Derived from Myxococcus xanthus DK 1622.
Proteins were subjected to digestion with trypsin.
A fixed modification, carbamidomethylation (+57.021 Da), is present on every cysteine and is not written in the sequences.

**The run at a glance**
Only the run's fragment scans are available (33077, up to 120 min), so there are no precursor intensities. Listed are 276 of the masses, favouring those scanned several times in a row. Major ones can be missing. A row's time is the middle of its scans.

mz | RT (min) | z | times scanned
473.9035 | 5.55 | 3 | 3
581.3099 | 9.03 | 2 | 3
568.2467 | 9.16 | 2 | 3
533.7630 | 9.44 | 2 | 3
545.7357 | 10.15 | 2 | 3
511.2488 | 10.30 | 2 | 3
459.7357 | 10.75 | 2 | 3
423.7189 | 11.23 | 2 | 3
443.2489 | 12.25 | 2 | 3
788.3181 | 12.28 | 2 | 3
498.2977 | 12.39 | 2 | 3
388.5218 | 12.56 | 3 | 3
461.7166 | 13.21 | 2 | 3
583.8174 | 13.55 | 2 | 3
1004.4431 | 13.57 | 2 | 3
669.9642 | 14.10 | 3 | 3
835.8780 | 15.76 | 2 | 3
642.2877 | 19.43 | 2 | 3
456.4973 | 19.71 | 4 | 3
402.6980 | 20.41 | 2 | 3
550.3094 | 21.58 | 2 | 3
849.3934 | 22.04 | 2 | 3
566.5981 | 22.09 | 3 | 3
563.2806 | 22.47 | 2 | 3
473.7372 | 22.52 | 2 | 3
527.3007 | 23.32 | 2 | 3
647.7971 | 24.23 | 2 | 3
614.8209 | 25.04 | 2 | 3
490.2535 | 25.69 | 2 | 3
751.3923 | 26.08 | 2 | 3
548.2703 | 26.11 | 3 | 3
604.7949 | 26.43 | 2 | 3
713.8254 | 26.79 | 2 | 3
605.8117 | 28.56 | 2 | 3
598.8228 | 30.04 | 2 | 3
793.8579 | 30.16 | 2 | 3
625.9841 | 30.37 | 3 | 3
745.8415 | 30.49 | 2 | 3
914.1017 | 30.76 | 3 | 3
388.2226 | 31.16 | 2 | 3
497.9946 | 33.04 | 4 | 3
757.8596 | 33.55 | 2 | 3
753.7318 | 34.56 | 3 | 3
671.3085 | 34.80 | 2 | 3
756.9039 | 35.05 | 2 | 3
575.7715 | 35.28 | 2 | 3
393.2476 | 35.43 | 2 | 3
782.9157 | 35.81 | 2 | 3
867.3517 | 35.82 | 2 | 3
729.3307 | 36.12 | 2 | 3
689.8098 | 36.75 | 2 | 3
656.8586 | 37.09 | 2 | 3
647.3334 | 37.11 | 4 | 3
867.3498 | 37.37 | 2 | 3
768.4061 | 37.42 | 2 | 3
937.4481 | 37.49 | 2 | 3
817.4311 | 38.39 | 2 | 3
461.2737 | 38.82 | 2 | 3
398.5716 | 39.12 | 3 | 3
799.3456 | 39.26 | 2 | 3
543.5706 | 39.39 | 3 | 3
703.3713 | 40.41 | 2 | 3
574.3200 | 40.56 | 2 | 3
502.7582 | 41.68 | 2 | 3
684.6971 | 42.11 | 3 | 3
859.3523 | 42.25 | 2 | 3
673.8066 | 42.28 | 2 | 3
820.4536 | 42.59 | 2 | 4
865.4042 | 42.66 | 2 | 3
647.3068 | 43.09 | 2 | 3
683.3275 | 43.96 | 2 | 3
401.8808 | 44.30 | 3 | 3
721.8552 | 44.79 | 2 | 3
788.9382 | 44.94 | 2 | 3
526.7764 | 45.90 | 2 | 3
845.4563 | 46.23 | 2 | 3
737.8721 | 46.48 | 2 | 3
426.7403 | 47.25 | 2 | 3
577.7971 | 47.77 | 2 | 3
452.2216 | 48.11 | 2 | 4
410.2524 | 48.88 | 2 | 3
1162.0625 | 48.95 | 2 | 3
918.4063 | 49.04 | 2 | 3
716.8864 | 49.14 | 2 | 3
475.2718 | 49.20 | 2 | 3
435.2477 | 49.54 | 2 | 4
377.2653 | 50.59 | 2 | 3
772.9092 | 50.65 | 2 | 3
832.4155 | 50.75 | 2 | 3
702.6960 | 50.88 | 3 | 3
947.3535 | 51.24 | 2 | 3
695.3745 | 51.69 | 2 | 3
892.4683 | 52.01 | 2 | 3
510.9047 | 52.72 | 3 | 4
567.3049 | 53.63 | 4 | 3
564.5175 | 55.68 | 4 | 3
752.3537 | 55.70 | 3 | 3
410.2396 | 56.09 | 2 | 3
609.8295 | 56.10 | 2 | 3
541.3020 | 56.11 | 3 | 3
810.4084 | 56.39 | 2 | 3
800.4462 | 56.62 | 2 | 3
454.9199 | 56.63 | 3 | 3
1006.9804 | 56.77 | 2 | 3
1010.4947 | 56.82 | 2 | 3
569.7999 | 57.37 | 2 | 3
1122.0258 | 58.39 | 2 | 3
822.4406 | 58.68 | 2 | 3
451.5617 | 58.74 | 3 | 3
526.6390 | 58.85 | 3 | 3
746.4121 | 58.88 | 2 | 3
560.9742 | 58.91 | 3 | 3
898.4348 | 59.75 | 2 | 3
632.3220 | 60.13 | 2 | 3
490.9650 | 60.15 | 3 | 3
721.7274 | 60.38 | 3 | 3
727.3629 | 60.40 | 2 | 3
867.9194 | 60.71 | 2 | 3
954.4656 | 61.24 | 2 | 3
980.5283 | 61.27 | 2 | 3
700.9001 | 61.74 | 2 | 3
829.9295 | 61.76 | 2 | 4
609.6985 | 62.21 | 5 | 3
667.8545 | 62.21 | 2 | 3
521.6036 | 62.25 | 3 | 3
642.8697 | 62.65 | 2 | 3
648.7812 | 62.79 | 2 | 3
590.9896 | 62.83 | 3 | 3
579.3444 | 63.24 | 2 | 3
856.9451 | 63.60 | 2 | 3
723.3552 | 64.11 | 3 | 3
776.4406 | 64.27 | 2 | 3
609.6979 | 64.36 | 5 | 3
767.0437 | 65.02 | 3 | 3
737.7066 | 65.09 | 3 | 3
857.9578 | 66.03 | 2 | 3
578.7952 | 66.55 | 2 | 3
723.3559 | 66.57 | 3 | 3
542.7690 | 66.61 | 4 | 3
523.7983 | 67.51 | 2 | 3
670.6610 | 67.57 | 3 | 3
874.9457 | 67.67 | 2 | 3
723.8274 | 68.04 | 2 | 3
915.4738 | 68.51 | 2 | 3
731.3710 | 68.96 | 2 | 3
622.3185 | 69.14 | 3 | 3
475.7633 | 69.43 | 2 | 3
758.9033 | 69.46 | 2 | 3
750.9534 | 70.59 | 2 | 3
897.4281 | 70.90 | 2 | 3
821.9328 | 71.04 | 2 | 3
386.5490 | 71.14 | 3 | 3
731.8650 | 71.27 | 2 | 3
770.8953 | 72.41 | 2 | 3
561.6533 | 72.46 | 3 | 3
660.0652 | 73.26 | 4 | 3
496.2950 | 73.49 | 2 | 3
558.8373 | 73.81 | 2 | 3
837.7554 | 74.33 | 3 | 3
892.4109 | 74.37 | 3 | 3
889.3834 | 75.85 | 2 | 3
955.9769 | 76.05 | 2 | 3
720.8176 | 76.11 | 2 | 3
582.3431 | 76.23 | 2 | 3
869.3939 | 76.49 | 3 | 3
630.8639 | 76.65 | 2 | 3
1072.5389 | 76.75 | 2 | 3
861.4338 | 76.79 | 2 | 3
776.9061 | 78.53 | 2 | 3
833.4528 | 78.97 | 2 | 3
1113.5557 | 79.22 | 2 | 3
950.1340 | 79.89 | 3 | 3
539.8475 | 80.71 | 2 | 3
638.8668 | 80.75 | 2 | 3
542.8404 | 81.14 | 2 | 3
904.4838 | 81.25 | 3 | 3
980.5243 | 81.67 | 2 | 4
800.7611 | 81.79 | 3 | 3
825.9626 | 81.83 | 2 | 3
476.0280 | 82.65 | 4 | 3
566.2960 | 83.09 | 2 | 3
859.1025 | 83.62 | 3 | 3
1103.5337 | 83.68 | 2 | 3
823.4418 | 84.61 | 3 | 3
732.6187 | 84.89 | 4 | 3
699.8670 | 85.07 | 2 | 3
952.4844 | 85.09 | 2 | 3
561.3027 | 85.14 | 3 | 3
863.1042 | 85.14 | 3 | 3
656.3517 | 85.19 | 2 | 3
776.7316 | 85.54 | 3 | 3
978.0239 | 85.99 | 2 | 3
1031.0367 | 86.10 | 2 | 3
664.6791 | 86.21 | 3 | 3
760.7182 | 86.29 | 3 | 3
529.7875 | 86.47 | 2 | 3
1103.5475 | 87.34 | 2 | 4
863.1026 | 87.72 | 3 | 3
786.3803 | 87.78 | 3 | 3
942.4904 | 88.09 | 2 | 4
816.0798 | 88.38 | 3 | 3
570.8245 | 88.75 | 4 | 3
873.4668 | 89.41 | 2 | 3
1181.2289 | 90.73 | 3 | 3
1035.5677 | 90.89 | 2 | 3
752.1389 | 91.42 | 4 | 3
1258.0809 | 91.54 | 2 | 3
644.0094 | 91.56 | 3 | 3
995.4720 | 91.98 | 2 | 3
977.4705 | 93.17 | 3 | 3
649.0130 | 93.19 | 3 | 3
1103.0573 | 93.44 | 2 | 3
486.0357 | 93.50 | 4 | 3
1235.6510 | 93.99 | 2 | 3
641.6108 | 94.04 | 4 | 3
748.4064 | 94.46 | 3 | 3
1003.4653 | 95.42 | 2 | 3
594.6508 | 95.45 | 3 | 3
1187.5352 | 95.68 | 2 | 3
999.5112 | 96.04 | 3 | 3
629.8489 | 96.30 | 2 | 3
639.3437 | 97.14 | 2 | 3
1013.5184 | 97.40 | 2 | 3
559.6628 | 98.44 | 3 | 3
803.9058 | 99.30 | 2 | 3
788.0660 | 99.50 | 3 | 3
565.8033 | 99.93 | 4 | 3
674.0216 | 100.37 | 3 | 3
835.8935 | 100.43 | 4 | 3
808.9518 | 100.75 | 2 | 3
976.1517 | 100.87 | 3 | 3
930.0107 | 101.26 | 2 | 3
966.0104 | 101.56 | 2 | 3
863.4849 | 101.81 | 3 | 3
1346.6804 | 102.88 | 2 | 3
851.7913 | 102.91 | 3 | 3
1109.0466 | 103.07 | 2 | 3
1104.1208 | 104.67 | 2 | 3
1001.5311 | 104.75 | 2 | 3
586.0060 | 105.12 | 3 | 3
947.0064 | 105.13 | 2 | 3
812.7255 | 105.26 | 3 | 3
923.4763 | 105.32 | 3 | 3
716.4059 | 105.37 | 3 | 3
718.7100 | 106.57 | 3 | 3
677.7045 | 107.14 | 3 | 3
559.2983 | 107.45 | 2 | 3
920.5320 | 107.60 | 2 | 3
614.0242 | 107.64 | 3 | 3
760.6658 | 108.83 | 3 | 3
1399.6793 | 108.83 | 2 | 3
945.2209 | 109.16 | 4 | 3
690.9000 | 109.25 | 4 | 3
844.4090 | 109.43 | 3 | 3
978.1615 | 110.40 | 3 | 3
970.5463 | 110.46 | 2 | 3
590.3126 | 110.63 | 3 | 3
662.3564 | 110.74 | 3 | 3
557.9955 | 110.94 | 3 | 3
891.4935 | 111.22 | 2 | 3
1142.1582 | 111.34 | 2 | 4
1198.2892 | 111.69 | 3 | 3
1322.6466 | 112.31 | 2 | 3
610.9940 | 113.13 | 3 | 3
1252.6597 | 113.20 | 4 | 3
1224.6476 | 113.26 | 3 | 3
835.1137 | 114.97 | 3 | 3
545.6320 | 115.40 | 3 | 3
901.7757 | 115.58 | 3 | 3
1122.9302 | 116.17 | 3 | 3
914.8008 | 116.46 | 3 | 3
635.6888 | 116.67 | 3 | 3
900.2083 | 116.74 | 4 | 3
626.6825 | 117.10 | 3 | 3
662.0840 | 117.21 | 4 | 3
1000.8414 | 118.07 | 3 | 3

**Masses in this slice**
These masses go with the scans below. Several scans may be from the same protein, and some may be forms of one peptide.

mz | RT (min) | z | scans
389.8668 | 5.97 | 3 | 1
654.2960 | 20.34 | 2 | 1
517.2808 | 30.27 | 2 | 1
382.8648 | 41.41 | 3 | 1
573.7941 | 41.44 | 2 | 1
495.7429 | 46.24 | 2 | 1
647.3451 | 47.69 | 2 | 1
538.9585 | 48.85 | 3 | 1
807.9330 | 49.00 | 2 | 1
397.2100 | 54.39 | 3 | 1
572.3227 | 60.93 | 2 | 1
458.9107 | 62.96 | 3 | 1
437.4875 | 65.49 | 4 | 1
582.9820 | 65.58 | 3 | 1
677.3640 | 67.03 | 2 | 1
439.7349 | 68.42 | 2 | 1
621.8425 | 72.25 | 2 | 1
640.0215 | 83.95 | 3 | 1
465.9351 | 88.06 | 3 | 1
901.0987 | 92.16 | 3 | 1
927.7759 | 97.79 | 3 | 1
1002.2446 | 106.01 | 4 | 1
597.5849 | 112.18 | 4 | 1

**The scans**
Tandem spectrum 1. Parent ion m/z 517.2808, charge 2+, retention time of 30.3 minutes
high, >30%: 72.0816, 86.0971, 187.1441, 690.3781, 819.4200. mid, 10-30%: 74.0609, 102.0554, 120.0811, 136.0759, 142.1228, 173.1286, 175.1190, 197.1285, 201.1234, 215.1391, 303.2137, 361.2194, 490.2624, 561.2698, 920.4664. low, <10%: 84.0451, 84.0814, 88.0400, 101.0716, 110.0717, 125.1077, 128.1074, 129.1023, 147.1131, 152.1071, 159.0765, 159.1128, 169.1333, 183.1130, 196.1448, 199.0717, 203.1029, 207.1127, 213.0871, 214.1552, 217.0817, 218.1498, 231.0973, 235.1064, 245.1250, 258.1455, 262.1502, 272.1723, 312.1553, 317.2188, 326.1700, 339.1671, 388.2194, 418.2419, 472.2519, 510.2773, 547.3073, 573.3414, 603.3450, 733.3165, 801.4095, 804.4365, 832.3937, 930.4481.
Suggested sequence: LTESLEVSR
Certainty: 99%
Protein: Oxidoreductase, aldo/keto reductase family (MXAN_0391, Q1DFB1)
Fragment assignments:
- 175.1190: y1
- 262.1502: y2
- 361.2194: y3
- 490.2624: y4
- 603.3450: y5
- 690.3781: y6
- 819.4200: y7
- 920.4664: y8
- 215.1391: b2
- 245.1250: y2-NH3
- 472.2519: y4-H2O
- 801.4095: y7-H2O
- 197.1285: b2-H2O
- 326.1700: b3-H2O
- 187.1441: a2
- 173.1286: int(SL-CO)
- 183.1130: int(SL-H2O)
- 199.0717: int(ES-H2O)
- 201.1234: int(SL)
- 203.1029: int(TE-CO)
- 213.0871: int(TE-H2O)
- 217.0817: int(ES)
- 231.0973: int(TE)
- 72.0816: V immonium
- 74.0609: T immonium
- 84.0451: E-H2O immonium
- 86.0971: L/I immonium
- 102.0554: E immonium

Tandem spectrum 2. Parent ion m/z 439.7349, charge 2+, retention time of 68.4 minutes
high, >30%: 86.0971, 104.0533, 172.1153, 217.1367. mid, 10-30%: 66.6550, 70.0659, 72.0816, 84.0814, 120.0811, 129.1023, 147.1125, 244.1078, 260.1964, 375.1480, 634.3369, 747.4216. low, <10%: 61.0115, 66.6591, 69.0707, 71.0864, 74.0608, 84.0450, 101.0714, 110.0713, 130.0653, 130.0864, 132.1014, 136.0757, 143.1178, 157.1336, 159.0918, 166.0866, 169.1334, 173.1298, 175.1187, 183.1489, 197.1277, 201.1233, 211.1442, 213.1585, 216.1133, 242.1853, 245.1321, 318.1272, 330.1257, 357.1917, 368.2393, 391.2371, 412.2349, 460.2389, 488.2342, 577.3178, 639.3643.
Suggested sequence: MIGWMLK
Certainty: 99%
Protein: Agmatinase (MXAN_4431, Q1D421)
Fragment assignments:
- 147.1125: y1
- 260.1964: y2
- 391.2371: y3
- 577.3178: y4
- 634.3369: y5
- 747.4216: y6
- 245.1321: b2
- 488.2342: b4
- 129.1023: y1-H2O
- 130.0864: y1-NH3
- 242.1853: y2-H2O
- 217.1367: a2
- 460.2389: a4
- 216.1133: int(GW-CO)
- 244.1078: int(GW)
- 318.1272: int(WM)
- 357.1917: int(IGW)
- 375.1480: int(GWM)
- 84.0814: K-NH3 immonium
- 86.0971: L/I immonium
- 104.0533: M immonium
- 159.0918: W immonium

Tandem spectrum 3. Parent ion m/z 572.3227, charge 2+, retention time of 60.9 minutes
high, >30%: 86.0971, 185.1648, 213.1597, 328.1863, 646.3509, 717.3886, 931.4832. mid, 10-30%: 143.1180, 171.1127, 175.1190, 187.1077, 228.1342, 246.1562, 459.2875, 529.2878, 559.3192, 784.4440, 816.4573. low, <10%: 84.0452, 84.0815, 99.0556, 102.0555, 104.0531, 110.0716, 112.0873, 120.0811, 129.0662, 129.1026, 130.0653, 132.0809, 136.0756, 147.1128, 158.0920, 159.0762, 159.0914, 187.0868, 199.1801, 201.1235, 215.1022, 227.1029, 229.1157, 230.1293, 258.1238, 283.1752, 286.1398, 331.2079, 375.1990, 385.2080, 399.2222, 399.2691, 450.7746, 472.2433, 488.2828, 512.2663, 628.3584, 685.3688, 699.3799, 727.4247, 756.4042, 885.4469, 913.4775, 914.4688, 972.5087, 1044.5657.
Suggested sequence: VLDVASALEAR
Certainty: 99%
Protein: Acetyltransferase, GNAT family (MXAN_5851, Q1D035)
Fragment assignments:
- 175.1190: y1
- 246.1562: y2
- 375.1990: y3
- 488.2828: y4
- 559.3192: y5
- 646.3509: y6
- 717.3886: y7
- 816.4573: y8
- 931.4832: y9
- 1044.5657: y10
- 213.1597: b2
- 328.1863: b3
- 158.0920: y1-NH3
- 699.3799: y7-H2O
- 913.4775: y9-H2O
- 185.1648: a2
- 143.1180: int(VA-CO)
- 159.0762: int(AS)
- 171.1127: int(VA)
- 187.1077: int(DV-CO)
- 215.1022: int(DV)
- 286.1398: int(DVA)
- 385.2080: int(ALEA)
- 399.2222: int(LDVA)
- 84.0452: E-H2O immonium
- 86.0971: L/I immonium
- 102.0555: E immonium
- 112.0873: R-NH3 immonium

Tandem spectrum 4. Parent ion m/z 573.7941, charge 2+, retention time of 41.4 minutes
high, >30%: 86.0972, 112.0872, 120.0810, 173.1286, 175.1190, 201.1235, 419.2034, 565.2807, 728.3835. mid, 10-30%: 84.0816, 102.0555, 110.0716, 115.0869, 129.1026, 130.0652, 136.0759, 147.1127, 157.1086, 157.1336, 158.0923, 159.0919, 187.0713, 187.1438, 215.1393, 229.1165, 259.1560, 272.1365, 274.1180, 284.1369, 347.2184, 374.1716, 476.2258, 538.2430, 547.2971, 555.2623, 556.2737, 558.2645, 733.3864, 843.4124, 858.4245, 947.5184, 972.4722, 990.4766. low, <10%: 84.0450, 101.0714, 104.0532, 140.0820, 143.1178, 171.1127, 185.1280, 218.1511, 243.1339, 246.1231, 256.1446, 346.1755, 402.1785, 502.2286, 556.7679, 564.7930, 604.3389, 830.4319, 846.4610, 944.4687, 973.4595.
Suggested sequence: RFDGVPWNR
Certainty: 99%
Protein: Agmatinase (MXAN_4431, Q1D421)
Fragment assignments:
- 175.1190: y1
- 728.3835: y6
- 843.4124: y7
- 990.4766: y8
- 419.2034: b3
- 476.2258: b4
- 858.4245: b7
- 972.4722: b8
- 157.1086: y1-H2O
- 158.0923: y1-NH3
- 272.1365: y2-NH3
- 555.2623: y4-NH3
- 973.4595: y8-NH3
- 402.1785: b3-NH3
- 558.2645: b5-NH3
- 830.4319: a7
- 944.4687: a8
- 564.7930: precursor-H2O 2+
- 565.2807: precursor-NH3 2+
- 256.1446: int(PW-CO)
- 284.1369: int(PW)
- 112.0872: R-NH3 immonium
- 120.0810: F immonium
- 159.0919: W immonium

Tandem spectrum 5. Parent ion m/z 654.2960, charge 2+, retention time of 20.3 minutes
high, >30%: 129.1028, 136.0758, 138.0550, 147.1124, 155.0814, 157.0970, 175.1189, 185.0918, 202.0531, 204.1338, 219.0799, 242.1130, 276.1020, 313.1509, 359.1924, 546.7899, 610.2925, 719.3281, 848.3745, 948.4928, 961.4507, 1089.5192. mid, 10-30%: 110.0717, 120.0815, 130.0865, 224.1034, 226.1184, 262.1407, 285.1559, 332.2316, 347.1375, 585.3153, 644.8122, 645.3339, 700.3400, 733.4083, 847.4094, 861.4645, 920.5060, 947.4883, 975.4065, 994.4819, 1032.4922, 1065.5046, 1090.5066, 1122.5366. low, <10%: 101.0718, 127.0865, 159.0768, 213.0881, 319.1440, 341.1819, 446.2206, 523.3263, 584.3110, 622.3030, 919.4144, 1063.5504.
Suggested sequence: AM(ox)GALEGDDASVR
Certainty: 99%
Protein: Acetyltransferase, GNAT family (MXAN_5851, Q1D035)
Fragment assignments:
- 175.1189: y1
- 719.3281: y7
- 848.3745: y8
- 961.4507: y9
- 1032.4922: y10
- 1089.5192: y11
- 219.0799: b2
- 276.1020: b3
- 347.1375: b4
- 155.0814: b2-CH4SO
- 319.1440: a4
- 622.3030: precursor-CH4SO 2+
Probably mixed in: SPGAFFDHDKGK (2+), giving y1 147.1124, b2 185.0918, y2 204.1338, b3 242.1130, b4 313.1509, y3 332.2316, y5 584.3110

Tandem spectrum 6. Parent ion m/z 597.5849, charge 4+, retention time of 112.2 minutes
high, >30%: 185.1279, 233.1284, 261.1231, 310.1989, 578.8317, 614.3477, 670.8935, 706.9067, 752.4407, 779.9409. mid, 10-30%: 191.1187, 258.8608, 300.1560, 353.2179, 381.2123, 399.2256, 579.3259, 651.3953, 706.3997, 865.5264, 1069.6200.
Suggested sequence: EGLVVAPYFALASGFLTGKYRK
Certainty: 99%
Protein: Oxidoreductase, aldo/keto reductase family (MXAN_0391, Q1DFB1)
Fragment assignments:
- 651.3953: y5
- 752.4407: y6
- 865.5264: y7
- 1069.6200: y9
- 578.8317: y10 2+
- 614.3477: y11 2+
- 670.8935: y12 2+
- 706.3997: y13 2+
- 779.9409: y14 2+
- 300.1560: b3
- 399.2256: b4
- 381.2123: b4-H2O
- 185.1279: int(AL)
- 233.1284: int(PY-CO)
- 261.1231: int(PY)

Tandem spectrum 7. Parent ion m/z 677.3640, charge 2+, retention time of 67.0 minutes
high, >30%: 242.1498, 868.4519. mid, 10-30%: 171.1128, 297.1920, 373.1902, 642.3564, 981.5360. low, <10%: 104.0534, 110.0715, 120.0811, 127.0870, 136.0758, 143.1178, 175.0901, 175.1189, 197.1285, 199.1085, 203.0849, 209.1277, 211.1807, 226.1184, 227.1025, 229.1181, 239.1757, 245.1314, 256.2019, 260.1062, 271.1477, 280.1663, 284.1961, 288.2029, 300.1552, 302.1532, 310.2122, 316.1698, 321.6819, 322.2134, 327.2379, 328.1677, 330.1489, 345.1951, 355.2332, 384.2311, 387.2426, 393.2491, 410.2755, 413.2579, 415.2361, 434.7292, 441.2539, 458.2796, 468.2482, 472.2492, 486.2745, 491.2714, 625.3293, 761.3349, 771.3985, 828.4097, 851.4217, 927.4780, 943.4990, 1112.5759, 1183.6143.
Suggested sequence: GIAMLPEPQELR
Certainty: 99%
Protein: Agmatinase (MXAN_4431, Q1D421)
Fragment assignments:
- 175.1189: y1
- 288.2029: y2
- 642.3564: y5
- 771.3985: y6
- 868.4519: y7
- 434.7292: y7 2+
- 981.5360: y8
- 491.2714: y8 2+
- 1112.5759: y9
- 1183.6143: y10
- 171.1128: b2
- 242.1498: b3
- 373.1902: b4
- 486.2745: b5
- 625.3293: y5-NH3
- 851.4217: y7-NH3
- 143.1178: a2
- 345.1951: a4
- 458.2796: a5
- 175.0901: int(AM-CO)
- 199.1085: int(PE-CO)
- 203.0849: int(AM)
- 226.1184: int(PQ)
- 227.1025: int(PE)
- 245.1314: int(ML)
- 316.1698: int(IAM)
- 468.2482: int(PQEL)
- 104.0534: M immonium

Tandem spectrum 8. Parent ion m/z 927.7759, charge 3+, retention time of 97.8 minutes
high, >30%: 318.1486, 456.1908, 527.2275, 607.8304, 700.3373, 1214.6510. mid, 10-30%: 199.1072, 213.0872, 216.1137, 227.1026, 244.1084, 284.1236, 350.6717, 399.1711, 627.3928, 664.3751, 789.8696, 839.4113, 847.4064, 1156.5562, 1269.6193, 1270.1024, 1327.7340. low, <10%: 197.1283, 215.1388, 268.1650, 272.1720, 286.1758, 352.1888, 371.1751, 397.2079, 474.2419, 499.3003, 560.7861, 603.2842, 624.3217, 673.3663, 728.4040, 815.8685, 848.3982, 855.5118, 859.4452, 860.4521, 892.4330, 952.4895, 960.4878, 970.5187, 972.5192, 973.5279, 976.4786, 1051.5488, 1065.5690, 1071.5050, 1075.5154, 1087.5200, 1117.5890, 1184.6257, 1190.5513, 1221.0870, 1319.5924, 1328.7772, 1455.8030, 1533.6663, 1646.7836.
Suggested sequence: GWPEGLSGTLHLDVEDDLFPENQGR
Certainty: 99%
Protein: Acetyltransferase, GNAT family (MXAN_5851, Q1D035)
Fragment assignments:
- 474.2419: y4
- 603.2842: y5
- 700.3373: y6
- 350.6717: y6 2+
- 847.4064: y7
- 960.4878: y8
- 1075.5154: y9
- 1190.5513: y10
- 1319.5924: y11
- 1533.6663: y13
- 1646.7836: y14
- 892.4330: y15 2+
- 1071.5050: y19 2+
- 1156.5562: y21 2+
- 1221.0870: y22 2+
- 1269.6193: y23 2+
- 244.1084: b2
- 527.2275: b5
- 216.1137: a2
- 284.1236: int(PEG)
- 397.2079: int(PEGL)

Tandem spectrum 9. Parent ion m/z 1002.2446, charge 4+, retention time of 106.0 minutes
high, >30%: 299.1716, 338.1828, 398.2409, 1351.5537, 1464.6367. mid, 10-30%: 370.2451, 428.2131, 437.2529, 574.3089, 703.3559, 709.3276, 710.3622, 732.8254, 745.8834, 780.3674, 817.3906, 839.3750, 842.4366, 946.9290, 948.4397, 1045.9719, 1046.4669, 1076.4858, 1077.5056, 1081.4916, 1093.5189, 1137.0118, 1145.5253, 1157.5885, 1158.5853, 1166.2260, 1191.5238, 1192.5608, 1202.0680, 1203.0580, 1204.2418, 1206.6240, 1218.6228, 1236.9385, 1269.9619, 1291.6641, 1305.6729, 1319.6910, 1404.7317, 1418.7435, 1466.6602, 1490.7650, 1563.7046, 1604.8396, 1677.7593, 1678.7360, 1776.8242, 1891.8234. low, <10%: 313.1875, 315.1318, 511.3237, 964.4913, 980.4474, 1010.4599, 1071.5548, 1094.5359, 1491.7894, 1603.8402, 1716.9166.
Suggested sequence: AQVVIEAGGIHSGEAALIQAAQDVNVLCDQMNEHVYR
Certainty: 99%
Protein: Agmatinase (MXAN_4431, Q1D421)
Fragment assignments:
- 338.1828: y2
- 437.2529: y3
- 574.3089: y4
- 703.3559: y5
- 817.3906: y6
- 948.4397: y7
- 1076.4858: y8
- 1191.5238: y9
- 1351.5537: y10
- 1464.6367: y11
- 732.8254: y11 2+
- 1563.7046: y12
- 1677.7593: y13
- 839.3750: y13 2+
- 1776.8242: y14
- 1891.8234: y15
- 1010.4599: y16 2+
- 1045.9719: y17 2+
- 1081.4916: y18 2+
- 1145.5253: y19 2+
- 1202.0680: y20 2+
- 299.1716: b3
- 398.2409: b4
- 511.3237: b5
- 710.3622: b15 2+
- 1490.7650: b16
- 745.8834: b16 2+
- 1603.8402: b17
- 1716.9166: b18
- 1137.0118: y19-NH3 2+
- 1319.6910: b27-NH3 2+
- 370.2451: a4
- 313.1875: int(IQA)
- 315.1318: int(AQD)
- 428.2131: int(DVNV)
- 1046.4669: y17 2+ 13C
- 1604.8396: b17 13C

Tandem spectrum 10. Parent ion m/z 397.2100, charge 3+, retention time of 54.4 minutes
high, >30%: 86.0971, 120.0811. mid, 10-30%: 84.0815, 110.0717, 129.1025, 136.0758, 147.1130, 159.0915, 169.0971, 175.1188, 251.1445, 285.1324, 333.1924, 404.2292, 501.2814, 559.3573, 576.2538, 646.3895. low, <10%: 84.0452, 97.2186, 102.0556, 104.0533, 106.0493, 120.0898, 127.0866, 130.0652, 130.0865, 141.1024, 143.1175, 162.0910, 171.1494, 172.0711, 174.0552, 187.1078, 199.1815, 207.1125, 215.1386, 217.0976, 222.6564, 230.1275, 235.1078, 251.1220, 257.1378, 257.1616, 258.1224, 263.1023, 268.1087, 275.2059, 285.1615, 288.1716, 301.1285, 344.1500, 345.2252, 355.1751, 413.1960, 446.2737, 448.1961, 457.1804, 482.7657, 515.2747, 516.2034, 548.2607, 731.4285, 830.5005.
Suggested sequence: FHYAGIPAWK
Certainty: 99%
Protein: DUF4336 domain-containing protein (MXAN_3981, Q1D5B2)
Fragment assignments:
- 147.1130: y1
- 333.1924: y2
- 404.2292: y3
- 501.2814: y4
- 251.1445: y4 2+
- 285.1324: b2
- 448.1961: b3
- 576.2538: b5
- 129.1025: y1-H2O
- 130.0865: y1-NH3
- 257.1378: a2
- 548.2607: a5
- 141.1024: int(PA-CO)
- 169.0971: int(PA)
- 207.1125: int(YA-CO)
- 230.1275: int(AW-CO)
- 235.1078: int(YA)
- 258.1224: int(AW)
- 301.1285: int(HY)
- 355.1751: int(PAW)
- 84.0815: K-NH3 immonium
- 86.0971: L/I immonium
- 110.0717: H immonium
- 120.0811: F immonium
- 136.0758: Y immonium
- 159.0915: W immonium

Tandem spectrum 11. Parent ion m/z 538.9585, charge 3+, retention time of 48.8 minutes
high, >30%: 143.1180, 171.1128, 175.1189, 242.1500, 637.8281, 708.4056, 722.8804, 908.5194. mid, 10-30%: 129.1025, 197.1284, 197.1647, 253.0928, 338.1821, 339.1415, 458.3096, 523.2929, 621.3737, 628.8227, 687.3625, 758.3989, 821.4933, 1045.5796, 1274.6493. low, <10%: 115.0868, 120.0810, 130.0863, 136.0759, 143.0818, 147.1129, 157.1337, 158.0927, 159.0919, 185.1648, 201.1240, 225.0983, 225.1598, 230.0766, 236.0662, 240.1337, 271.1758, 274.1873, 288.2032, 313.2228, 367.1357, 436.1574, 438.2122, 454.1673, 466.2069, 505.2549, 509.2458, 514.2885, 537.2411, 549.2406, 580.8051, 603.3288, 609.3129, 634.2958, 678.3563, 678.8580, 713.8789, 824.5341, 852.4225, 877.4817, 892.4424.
Suggested sequence: VAAVGGDHSISYGIIR
Certainty: 99%
Protein: Agmatinase (MXAN_4431, Q1D421)
Fragment assignments:
- 175.1189: y1
- 288.2032: y2
- 458.3096: y4
- 621.3737: y5
- 708.4056: y6
- 821.4933: y7
- 908.5194: y8
- 1045.5796: y9
- 523.2929: y9 2+
- 580.8051: y10 2+
- 609.3129: y11 2+
- 1274.6493: y12
- 637.8281: y12 2+
- 687.3625: y13 2+
- 722.8804: y14 2+
- 758.3989: y15 2+
- 171.1128: b2
- 242.1500: b3
- 158.0927: y1-NH3
- 271.1758: y2-NH3
- 514.2885: y9-H2O 2+
- 628.8227: y12-H2O 2+
- 678.3563: y13-H2O 2+
- 713.8789: y14-H2O 2+
- 143.1180: a2
- 115.0868: int(AA-CO)
- 143.0818: int(AA)
- 201.1240: int(SI)
- 225.0983: int(HS)
- 230.0766: int(GGD)
- 253.0928: int(DH)
- 338.1821: int(HSI)
- 367.1357: int(GGDH)
- 136.0759: Y immonium
- 678.8580: y13-H2O 2+ 13C

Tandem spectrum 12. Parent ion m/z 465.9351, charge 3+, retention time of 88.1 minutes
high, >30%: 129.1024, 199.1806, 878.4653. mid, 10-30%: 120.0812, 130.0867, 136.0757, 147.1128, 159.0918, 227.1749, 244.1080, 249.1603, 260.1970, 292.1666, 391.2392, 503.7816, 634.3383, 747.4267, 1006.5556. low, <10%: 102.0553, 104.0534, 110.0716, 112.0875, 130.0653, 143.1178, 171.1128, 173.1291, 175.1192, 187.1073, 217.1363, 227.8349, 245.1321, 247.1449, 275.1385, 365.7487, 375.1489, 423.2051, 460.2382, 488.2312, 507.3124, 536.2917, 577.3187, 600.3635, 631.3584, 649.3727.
Against scan 2, the neutral mass is about 517.33 Da heavier. Shared peaks include scan 2's y1, y2, y3, y4, y5 and y6.
Suggested sequence: LLYKMIGWMLK
Certainty: 99%
Protein: Agmatinase (MXAN_4431, Q1D421)
Fragment assignments:
- 147.1128: y1
- 260.1970: y2
- 391.2392: y3
- 577.3187: y4
- 634.3383: y5
- 747.4267: y6
- 878.4653: y7
- 1006.5556: y8
- 503.7816: y8 2+
- 227.1749: b2
- 649.3727: b5
- 129.1024: y1-H2O
- 130.0867: y1-NH3
- 631.3584: b5-H2O
- 199.1806: a2
- 143.1178: int(IG-CO)
- 171.1128: int(IG)
- 217.1363: int(MI-CO)
- 244.1080: int(GW)
- 245.1321: int(MI)
- 292.1666: int(YK)
- 375.1489: int(GWM)
- 423.2051: int(YKM)
- 488.2312: int(MIGW)
- 536.2917: int(LYKM)
- 104.0534: M immonium
- 136.0757: Y immonium
- 159.0918: W immonium

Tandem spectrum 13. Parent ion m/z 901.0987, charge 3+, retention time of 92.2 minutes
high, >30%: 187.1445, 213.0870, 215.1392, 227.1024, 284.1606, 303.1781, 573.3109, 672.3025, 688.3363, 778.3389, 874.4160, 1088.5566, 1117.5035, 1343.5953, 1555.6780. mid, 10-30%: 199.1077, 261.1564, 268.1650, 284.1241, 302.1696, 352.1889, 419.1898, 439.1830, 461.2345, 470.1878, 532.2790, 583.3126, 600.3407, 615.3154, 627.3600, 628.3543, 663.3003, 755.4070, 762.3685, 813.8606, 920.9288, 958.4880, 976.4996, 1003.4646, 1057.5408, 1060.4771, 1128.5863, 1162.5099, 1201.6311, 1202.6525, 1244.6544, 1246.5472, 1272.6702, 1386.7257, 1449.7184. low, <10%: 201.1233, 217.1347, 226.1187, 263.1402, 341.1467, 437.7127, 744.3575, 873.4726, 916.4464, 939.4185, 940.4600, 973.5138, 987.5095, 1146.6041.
Suggested sequence: TIVGFDLTEVAPDPEGGEWDGNVGAR
Certainty: 99%
Protein: Agmatinase (MXAN_4431, Q1D421)
Fragment assignments:
- 303.1781: y3
- 573.3109: y6
- 688.3363: y7
- 874.4160: y8
- 437.7127: y8 2+
- 1003.4646: y9
- 1060.4771: y10
- 1117.5035: y11
- 1246.5472: y12
- 1343.5953: y13
- 672.3025: y13 2+
- 1555.6780: y15
- 778.3389: y15 2+
- 813.8606: y16 2+
- 215.1392: b2
- 976.4996: b9
- 1146.6041: b11
- 663.3003: y13-H2O 2+
- 615.3154: b6-H2O
- 958.4880: b9-H2O
- 1128.5863: b11-H2O
- 187.1445: a2
- 199.1077: int(PE-CO)
- 213.0870: int(PD)
- 227.1024: int(PE)
- 268.1650: int(VAP)
- 284.1241: int(APD)
- 341.1467: int(PEGG)
- 419.1898: int(VGFD)
- 439.1830: int(PDPE)
- 470.1878: int(PEGGE)

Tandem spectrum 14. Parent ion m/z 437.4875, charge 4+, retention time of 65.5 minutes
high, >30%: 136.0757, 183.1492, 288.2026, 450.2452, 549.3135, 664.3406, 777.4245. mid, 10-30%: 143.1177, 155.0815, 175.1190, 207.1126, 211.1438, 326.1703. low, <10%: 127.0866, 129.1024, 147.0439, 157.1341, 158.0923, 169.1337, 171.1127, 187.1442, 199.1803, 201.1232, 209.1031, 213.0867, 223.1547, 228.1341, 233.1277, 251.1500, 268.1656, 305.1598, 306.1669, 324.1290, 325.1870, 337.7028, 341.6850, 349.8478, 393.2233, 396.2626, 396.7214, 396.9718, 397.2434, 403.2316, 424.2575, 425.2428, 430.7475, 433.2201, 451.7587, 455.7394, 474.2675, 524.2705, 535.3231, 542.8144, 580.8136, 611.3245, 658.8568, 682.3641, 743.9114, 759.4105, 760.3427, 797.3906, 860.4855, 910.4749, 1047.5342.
Suggested sequence: YPGLGVLHLDAHADLR
Certainty: 99%
Protein: Agmatinase (MXAN_4431, Q1D421)
Fragment assignments:
- 175.1190: y1
- 288.2026: y2
- 403.2316: y3
- 474.2675: y4
- 611.3245: y5
- 306.1669: y5 2+
- 682.3641: y6
- 341.6850: y6 2+
- 797.3906: y7
- 910.4749: y8
- 455.7394: y8 2+
- 1047.5342: y9
- 524.2705: y9 2+
- 349.8478: y9 3+
- 580.8136: y10 2+
- 658.8568: y12 2+
- 743.9114: y14 2+
- 396.7214: y15 4+
- 158.0923: y1-NH3
- 233.1277: a2
- 127.0866: int(PG-CO)
- 143.1177: int(GL-CO)
- 155.0815: int(PG)
- 171.1127: int(GL)
- 209.1031: int(AH)
- 223.1547: int(LH-CO)
- 228.1341: int(GLG)
- 251.1500: int(LH)
- 268.1656: int(PGL)
- 324.1290: int(DAH)
- 325.1870: int(PGLG)
- 424.2575: int(PGLGV)
- 136.0757: Y immonium
- 396.9718: y15 4+ 13C

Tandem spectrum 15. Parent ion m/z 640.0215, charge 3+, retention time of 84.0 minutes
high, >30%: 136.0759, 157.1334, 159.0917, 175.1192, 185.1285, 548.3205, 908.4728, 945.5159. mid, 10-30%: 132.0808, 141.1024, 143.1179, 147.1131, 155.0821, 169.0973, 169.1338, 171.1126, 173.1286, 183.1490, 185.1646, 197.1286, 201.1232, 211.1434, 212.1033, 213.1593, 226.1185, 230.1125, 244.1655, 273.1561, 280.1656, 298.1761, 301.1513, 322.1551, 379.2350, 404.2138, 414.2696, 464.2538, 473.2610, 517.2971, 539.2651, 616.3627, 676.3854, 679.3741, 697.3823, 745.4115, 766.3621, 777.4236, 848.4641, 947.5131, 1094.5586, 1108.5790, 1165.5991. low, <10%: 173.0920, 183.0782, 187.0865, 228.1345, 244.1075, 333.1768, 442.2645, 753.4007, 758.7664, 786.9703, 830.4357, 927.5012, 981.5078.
Suggested sequence: ATGAPLSVLYPATQPLYR
Certainty: 99%
Protein: Acetyltransferase, GNAT family (MXAN_5851, Q1D035)
Fragment assignments:
- 175.1192: y1
- 548.3205: y4
- 676.3854: y5
- 777.4236: y6
- 848.4641: y7
- 945.5159: y8
- 473.2610: y8 2+
- 1108.5790: y9
- 173.0920: b2
- 230.1125: b3
- 301.1513: b4
- 697.3823: b8
- 927.5012: y8-H2O
- 464.2538: y8-H2O 2+
- 155.0821: b2-H2O
- 212.1033: b3-H2O
- 679.3741: b8-H2O
- 273.1561: a4
- 141.1024: int(AP-CO)
- 169.0973: int(AP)
- 173.1286: int(LS-CO)
- 183.1490: int(PL-CO)
- 185.1646: int(VL-CO)
- 201.1232: int(LS)
- 211.1434: int(PL)
- 213.1593: int(VL)
- 226.1185: int(QP)
- 280.1656: int(PLS-H2O)
- 298.1761: int(PLS)
- 136.0759: Y immonium

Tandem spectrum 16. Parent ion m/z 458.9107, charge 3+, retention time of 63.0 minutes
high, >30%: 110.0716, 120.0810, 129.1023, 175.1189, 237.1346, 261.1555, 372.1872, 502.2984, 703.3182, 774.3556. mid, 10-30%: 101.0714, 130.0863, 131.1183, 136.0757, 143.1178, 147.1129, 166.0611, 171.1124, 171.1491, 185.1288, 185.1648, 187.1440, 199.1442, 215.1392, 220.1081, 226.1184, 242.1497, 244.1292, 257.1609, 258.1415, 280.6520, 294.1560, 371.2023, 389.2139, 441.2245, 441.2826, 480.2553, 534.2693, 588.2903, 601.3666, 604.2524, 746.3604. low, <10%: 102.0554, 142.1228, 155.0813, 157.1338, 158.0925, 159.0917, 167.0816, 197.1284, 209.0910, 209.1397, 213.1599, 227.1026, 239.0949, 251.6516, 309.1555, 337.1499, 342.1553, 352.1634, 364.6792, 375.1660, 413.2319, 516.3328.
Suggested sequence: VHGFFDAVLQNK
Certainty: 99%
Protein: Agmatinase (MXAN_4431, Q1D421)
Fragment assignments:
- 147.1129: y1
- 261.1555: y2
- 389.2139: y3
- 502.2984: y4
- 251.6516: y4 2+
- 601.3666: y5
- 237.1346: b2
- 294.1560: b3
- 441.2245: b4
- 588.2903: b5
- 703.3182: b6
- 352.1634: b6 2+
- 774.3556: b7
- 129.1023: y1-H2O
- 130.0863: y1-NH3
- 244.1292: y2-NH3
- 371.2023: y3-H2O
- 372.1872: y3-NH3
- 209.1397: a2
- 413.2319: a4
- 746.3604: a7
- 143.1178: int(AV-CO)
- 171.1124: int(AV)
- 185.1648: int(VL-CO)
- 213.1599: int(VL)
- 242.1497: int(LQ)
- 342.1553: int(HGF)
- 101.0714: Q immonium
- 110.0716: H immonium
- 120.0810: F immonium

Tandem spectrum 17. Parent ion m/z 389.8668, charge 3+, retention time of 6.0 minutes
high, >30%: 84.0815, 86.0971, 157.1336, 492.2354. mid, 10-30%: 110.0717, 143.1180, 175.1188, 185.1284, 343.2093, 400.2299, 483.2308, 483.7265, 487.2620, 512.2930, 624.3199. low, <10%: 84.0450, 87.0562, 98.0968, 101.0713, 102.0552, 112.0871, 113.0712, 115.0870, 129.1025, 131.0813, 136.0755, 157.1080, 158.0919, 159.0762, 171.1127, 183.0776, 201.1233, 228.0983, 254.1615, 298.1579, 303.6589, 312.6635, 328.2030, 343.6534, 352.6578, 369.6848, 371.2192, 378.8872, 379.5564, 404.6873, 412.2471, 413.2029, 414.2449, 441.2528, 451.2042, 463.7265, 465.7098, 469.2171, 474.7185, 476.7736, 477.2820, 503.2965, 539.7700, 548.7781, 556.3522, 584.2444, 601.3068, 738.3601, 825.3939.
Suggested sequence: ALGTSNHSPQR
Certainty: 99%
Protein: Oxidoreductase, aldo/keto reductase family (MXAN_0391, Q1DFB1)
Fragment assignments:
- 175.1188: y1
- 400.2299: y3
- 487.2620: y4
- 624.3199: y5
- 312.6635: y5 2+
- 738.3601: y6
- 369.6848: y6 2+
- 825.3939: y7
- 413.2029: y7 2+
- 463.7265: y8 2+
- 492.2354: y9 2+
- 548.7781: y10 2+
- 185.1284: b2
- 157.1080: y1-H2O
- 158.0919: y1-NH3
- 303.6589: y5-H2O 2+
- 404.6873: y7-NH3 2+
- 483.2308: y9-H2O 2+
- 483.7265: y9-NH3 2+
- 539.7700: y10-H2O 2+
- 157.1336: a2
- 131.0813: int(GT-CO)
- 143.1180: int(LG-CO)
- 159.0762: int(GT)
- 171.1127: int(LG)
- 84.0450: Q-NH3 immonium
- 86.0971: L/I immonium
- 87.0562: N immonium
- 101.0713: Q immonium
- 110.0717: H immonium
- 112.0871: R-NH3 immonium

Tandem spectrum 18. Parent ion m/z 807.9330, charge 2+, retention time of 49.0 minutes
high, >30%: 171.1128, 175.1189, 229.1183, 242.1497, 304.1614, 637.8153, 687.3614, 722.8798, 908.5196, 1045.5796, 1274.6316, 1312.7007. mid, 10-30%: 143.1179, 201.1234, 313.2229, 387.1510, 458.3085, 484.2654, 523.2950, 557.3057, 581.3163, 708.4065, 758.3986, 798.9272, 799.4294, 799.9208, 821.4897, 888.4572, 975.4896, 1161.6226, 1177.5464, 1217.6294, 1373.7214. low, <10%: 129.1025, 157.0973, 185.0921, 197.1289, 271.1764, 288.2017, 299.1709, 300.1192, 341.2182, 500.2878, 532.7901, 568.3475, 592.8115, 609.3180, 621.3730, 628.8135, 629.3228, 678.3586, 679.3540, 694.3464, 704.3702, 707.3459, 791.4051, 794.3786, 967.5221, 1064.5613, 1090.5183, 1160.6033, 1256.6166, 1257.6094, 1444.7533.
Same neutral mass as scan 11, in a different charge state and at about the same time. Recurring here: scan 11's y7, y8, y9, y9 2+, y11 2+, y13 2+, y14 2+ and y15 2+.
Suggested sequence: VAAVGGDHSISYGIIR
Certainty: 99%
Protein: Agmatinase (MXAN_4431, Q1D421)
Fragment assignments:
- 175.1189: y1
- 288.2017: y2
- 458.3085: y4
- 621.3730: y5
- 708.4065: y6
- 821.4897: y7
- 908.5196: y8
- 1045.5796: y9
- 523.2950: y9 2+
- 1160.6033: y10
- 1217.6294: y11
- 609.3180: y11 2+
- 1373.7214: y13
- 687.3614: y13 2+
- 1444.7533: y14
- 722.8798: y14 2+
- 758.3986: y15 2+
- 171.1128: b2
- 242.1497: b3
- 341.2182: b4
- 707.3459: b8
- 794.3786: b9
- 271.1764: y2-NH3
- 678.3586: y13-H2O 2+
- 143.1179: a2
- 313.2229: a4
- 679.3540: a8
- 798.9272: precursor-H2O 2+
- 129.1025: int(VG-CO)
- 157.0973: int(VG)
- 201.1234: int(SI)
- 299.1709: int(AAVG)
Probably mixed in: VEIPSDSPSFGPANAK (2+), giving b2 229.1183, y6 557.3057, y7 704.3702, y8 791.4051, y9 888.4572, y10 975.4896, y11 1090.5183, y12 1177.5464

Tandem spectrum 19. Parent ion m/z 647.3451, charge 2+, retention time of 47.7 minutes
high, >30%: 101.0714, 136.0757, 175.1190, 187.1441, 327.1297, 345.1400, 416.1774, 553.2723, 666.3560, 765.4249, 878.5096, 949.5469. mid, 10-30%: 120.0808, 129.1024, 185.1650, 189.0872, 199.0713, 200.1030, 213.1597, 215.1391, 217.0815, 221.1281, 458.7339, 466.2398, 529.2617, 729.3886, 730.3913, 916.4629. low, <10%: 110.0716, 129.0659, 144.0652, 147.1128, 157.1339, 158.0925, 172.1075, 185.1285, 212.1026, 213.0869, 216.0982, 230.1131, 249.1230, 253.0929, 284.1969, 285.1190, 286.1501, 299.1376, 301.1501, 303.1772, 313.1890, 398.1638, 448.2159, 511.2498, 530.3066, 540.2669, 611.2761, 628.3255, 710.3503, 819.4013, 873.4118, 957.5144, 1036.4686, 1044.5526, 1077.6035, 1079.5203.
Suggested sequence: DTQAIVLSYQR
Certainty: 99%
Protein: Acetyltransferase, GNAT family (MXAN_5851, Q1D035)
Fragment assignments:
- 175.1190: y1
- 303.1772: y2
- 466.2398: y3
- 553.2723: y4
- 666.3560: y5
- 765.4249: y6
- 878.5096: y7
- 949.5469: y8
- 1077.6035: y9
- 217.0815: b2
- 345.1400: b3
- 416.1774: b4
- 529.2617: b5
- 628.3255: b6
- 158.0925: y1-NH3
- 286.1501: y2-NH3
- 199.0713: b2-H2O
- 327.1297: b3-H2O
- 398.1638: b4-H2O
- 511.2498: b5-H2O
- 189.0872: a2
- 157.1339: int(AI-CO)
- 172.1075: int(QA-CO)
- 185.1285: int(AI)
- 185.1650: int(IV-CO)
- 200.1030: int(QA)
- 212.1026: int(TQ-H2O)
- 213.1597: int(IV)
- 230.1131: int(TQ)
- 284.1969: int(AIV)
- 301.1501: int(TQA)
- 313.1890: int(QAI)
- 101.0714: Q immonium
- 136.0757: Y immonium

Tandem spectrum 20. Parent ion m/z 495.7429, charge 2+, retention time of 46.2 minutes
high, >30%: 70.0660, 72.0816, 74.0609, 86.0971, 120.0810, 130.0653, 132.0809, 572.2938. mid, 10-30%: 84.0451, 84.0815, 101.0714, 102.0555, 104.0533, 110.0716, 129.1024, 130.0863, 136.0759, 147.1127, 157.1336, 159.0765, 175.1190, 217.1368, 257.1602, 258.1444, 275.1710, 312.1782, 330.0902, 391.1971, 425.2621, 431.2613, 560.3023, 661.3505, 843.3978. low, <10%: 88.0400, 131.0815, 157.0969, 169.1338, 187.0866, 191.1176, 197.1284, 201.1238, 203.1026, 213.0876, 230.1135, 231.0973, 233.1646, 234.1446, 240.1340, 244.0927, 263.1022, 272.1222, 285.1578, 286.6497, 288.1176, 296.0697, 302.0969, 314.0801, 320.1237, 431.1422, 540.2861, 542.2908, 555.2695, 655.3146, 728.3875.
Relative to scan 4, the neutral mass is about 156.10 Da lighter. The peaks in common include scan 4's y1 and y6. Moved by the same mass: that scan's b3 to 263.1022 (b2 here), b4 to 320.1237 (b3 here).
Suggested sequence: FDGVPWNR
Certainty: 99%
Protein: Agmatinase (MXAN_4431, Q1D421)
Fragment assignments:
- 175.1190: y1
- 572.2938: y4
- 286.6497: y4 2+
- 728.3875: y6
- 263.1022: b2
- 320.1237: b3
- 555.2695: y4-NH3
- 272.1222: int(DGV)
- 70.0660: P immonium
- 72.0816: V immonium
- 88.0400: D immonium
- 120.0810: F immonium

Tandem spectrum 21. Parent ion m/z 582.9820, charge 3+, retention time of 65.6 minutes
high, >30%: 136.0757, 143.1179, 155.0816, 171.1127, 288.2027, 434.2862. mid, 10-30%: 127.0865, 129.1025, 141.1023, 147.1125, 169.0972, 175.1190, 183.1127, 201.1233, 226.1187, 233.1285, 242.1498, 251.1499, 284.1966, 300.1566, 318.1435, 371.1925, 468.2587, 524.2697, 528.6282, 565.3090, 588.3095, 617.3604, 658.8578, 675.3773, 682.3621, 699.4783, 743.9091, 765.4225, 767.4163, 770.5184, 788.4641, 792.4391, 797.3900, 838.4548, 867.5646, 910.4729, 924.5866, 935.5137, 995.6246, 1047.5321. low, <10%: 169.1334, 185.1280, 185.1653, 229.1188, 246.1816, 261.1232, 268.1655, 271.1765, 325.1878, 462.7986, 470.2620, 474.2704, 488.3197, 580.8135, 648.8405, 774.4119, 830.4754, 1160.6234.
The same neutral mass as scan 14, in a different charge state and at about the same time. Shared peaks include scan 14's y6, y7, y8, y9, y9 2+, y10 2+, y12 2+ and y14 2+.
Suggested sequence: YPGLGVLHLDAHADLR
Certainty: 99%
Protein: Agmatinase (MXAN_4431, Q1D421)
Fragment assignments:
- 175.1190: y1
- 288.2027: y2
- 474.2704: y4
- 682.3621: y6
- 797.3900: y7
- 910.4729: y8
- 1047.5321: y9
- 524.2697: y9 2+
- 1160.6234: y10
- 580.8135: y10 2+
- 658.8578: y12 2+
- 743.9091: y14 2+
- 792.4391: y15 2+
- 528.6282: y15 3+
- 261.1232: b2
- 318.1435: b3
- 271.1765: y2-NH3
- 233.1285: a2
- 268.1655: int(PGL)
- 300.1566: int(LDA)
- 325.1878: int(PGLG)
- 136.0757: Y immonium

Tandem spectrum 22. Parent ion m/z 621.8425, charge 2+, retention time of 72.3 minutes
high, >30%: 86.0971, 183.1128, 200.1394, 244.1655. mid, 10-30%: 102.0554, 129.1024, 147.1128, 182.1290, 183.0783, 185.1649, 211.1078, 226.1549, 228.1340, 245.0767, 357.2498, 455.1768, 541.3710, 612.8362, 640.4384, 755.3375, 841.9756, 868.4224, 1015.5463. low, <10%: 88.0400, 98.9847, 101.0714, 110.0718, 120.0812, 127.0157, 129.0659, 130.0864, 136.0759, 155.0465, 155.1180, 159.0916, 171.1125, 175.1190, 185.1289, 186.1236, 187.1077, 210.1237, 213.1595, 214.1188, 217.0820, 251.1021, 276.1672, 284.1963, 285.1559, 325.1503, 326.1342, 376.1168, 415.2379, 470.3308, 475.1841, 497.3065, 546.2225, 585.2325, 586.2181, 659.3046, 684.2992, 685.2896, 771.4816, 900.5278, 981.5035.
Suggested sequence: QVDEMVALLPK
Certainty: 99%
Protein: Agmatinase (MXAN_4431, Q1D421)
Fragment assignments:
- 147.1128: y1
- 244.1655: y2
- 357.2498: y3
- 470.3308: y4
- 541.3710: y5
- 640.4384: y6
- 771.4816: y7
- 900.5278: y8
- 1015.5463: y9
- 228.1340: b2
- 129.1024: y1-H2O
- 130.0864: y1-NH3
- 226.1549: y2-H2O
- 210.1237: b2-H2O
- 211.1078: b2-NH3
- 325.1503: b3-H2O
- 326.1342: b3-NH3
- 455.1768: b4-NH3
- 585.2325: b5-H2O
- 586.2181: b5-NH3
- 684.2992: b6-H2O
- 685.2896: b6-NH3
- 755.3375: b7-H2O
- 868.4224: b8-H2O
- 981.5035: b9-H2O
- 101.0714: a1
- 200.1394: a2
- 612.8362: precursor-H2O 2+
- 171.1125: int(VA)
- 185.1289: int(AL)
- 217.0820: int(DE-CO)
- 245.0767: int(DE)
- 284.1963: int(VAL)
- 376.1168: int(DEM)
- 415.2379: int(MVAL)
- 475.1841: int(VDEM)
- 86.0971: L/I immonium
- 88.0400: D immonium
- 102.0554: E immonium

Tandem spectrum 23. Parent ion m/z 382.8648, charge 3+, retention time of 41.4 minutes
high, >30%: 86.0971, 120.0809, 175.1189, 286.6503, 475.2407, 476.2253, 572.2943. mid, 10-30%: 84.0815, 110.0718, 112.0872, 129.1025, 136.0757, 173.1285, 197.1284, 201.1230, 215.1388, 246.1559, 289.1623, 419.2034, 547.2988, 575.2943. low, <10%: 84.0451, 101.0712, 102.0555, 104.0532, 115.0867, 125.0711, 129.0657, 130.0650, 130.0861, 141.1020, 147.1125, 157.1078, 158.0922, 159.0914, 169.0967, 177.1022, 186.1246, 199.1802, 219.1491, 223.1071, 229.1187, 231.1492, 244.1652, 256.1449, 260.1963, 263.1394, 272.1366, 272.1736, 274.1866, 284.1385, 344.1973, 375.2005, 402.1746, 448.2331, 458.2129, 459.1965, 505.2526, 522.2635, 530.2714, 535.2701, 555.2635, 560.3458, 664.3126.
The same neutral mass as scan 4, in a different charge state and at about the same time. Recurring here: that scan's b3, b4 and y1.
Suggested sequence: RFDGVPWNR
Certainty: 99%
Protein: Agmatinase (MXAN_4431, Q1D421)
Fragment assignments:
- 175.1189: y1
- 289.1623: y2
- 475.2407: y3
- 572.2943: y4
- 286.6503: y4 2+
- 419.2034: b3
- 476.2253: b4
- 575.2943: b5
- 157.1078: y1-H2O
- 158.0922: y1-NH3
- 272.1366: y2-NH3
- 555.2635: y4-NH3
- 402.1746: b3-NH3
- 458.2129: b4-H2O
- 459.1965: b4-NH3
- 448.2331: a4
- 547.2988: a5
- 197.1284: int(VP)
- 256.1449: int(PW-CO)
- 284.1385: int(PW)
- 112.0872: R-NH3 immonium
- 120.0809: F immonium
- 159.0914: W immonium

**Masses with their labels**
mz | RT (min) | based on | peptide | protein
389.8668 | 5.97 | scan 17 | ALGTSNHSPQR | Oxidoreductase, aldo/keto reductase family (Q1DFB1)
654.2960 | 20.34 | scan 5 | AM(ox)GALEGDDASVR | Acetyltransferase, GNAT family (Q1D035)
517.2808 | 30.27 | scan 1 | LTESLEVSR | Oxidoreductase, aldo/keto reductase family (Q1DFB1)
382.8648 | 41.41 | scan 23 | RFDGVPWNR | Agmatinase (Q1D421)
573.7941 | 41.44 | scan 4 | RFDGVPWNR | Agmatinase (Q1D421)
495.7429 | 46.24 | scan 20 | FDGVPWNR | Agmatinase (Q1D421)
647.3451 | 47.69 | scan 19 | DTQAIVLSYQR | Acetyltransferase, GNAT family (Q1D035)
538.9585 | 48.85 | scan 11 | VAAVGGDHSISYGIIR | Agmatinase (Q1D421)
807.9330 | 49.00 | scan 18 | VAAVGGDHSISYGIIR | Agmatinase (Q1D421)
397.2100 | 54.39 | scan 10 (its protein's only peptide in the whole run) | FHYAGIPAWK | DUF4336 domain-containing protein (Q1D5B2) (rests on one peptide)
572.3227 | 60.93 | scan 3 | VLDVASALEAR | Acetyltransferase, GNAT family (Q1D035)
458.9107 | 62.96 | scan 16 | VHGFFDAVLQNK | Agmatinase (Q1D421)
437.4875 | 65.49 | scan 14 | YPGLGVLHLDAHADLR | Agmatinase (Q1D421)
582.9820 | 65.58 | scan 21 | YPGLGVLHLDAHADLR | Agmatinase (Q1D421)
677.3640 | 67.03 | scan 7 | GIAMLPEPQELR | Agmatinase (Q1D421)
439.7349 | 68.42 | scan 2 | MIGWMLK | Agmatinase (Q1D421)
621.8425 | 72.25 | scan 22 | QVDEMVALLPK | Agmatinase (Q1D421)
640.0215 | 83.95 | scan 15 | ATGAPLSVLYPATQPLYR | Acetyltransferase, GNAT family (Q1D035)
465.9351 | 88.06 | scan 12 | LLYKMIGWMLK | Agmatinase (Q1D421)
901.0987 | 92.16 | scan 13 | TIVGFDLTEVAPDPEGGEWDGNVGAR | Agmatinase (Q1D421)
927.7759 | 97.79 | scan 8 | GWPEGLSGTLHLDVEDDLFPENQGR | Acetyltransferase, GNAT family (Q1D035)
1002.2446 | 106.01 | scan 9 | AQVVIEAGGIHSGEAALIQAAQDVNVLCDQMNEHVYR | Agmatinase (Q1D421)
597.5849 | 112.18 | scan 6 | EGLVVAPYFALASGFLTGKYRK | Oxidoreductase, aldo/keto reductase family (Q1DFB1)

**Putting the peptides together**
- Scans 1, 6 and 17: 3 peptides of Oxidoreductase, aldo/keto reductase family (MXAN_0391, Q1DFB1). These scans cover residues 157-176 and 209-230 of its 325 residues.
- Scans 2, 4, 7, 9, 11, 12, 13, 14, 16, 18, 20, 21, 22 and 23: 11 peptides of Agmatinase (MXAN_4431, Q1D421). These scans cover residues 74-85, 95-131, 143-158, 164-179, 229-260 and 305-341 of its 345 residues.
- Scans 3, 5, 8, 15 and 19: 5 peptides of Acetyltransferase, GNAT family (MXAN_5851, Q1D035). These scans cover residues 116-133, 169-179, 296-331 and 373-385 of its 402 residues.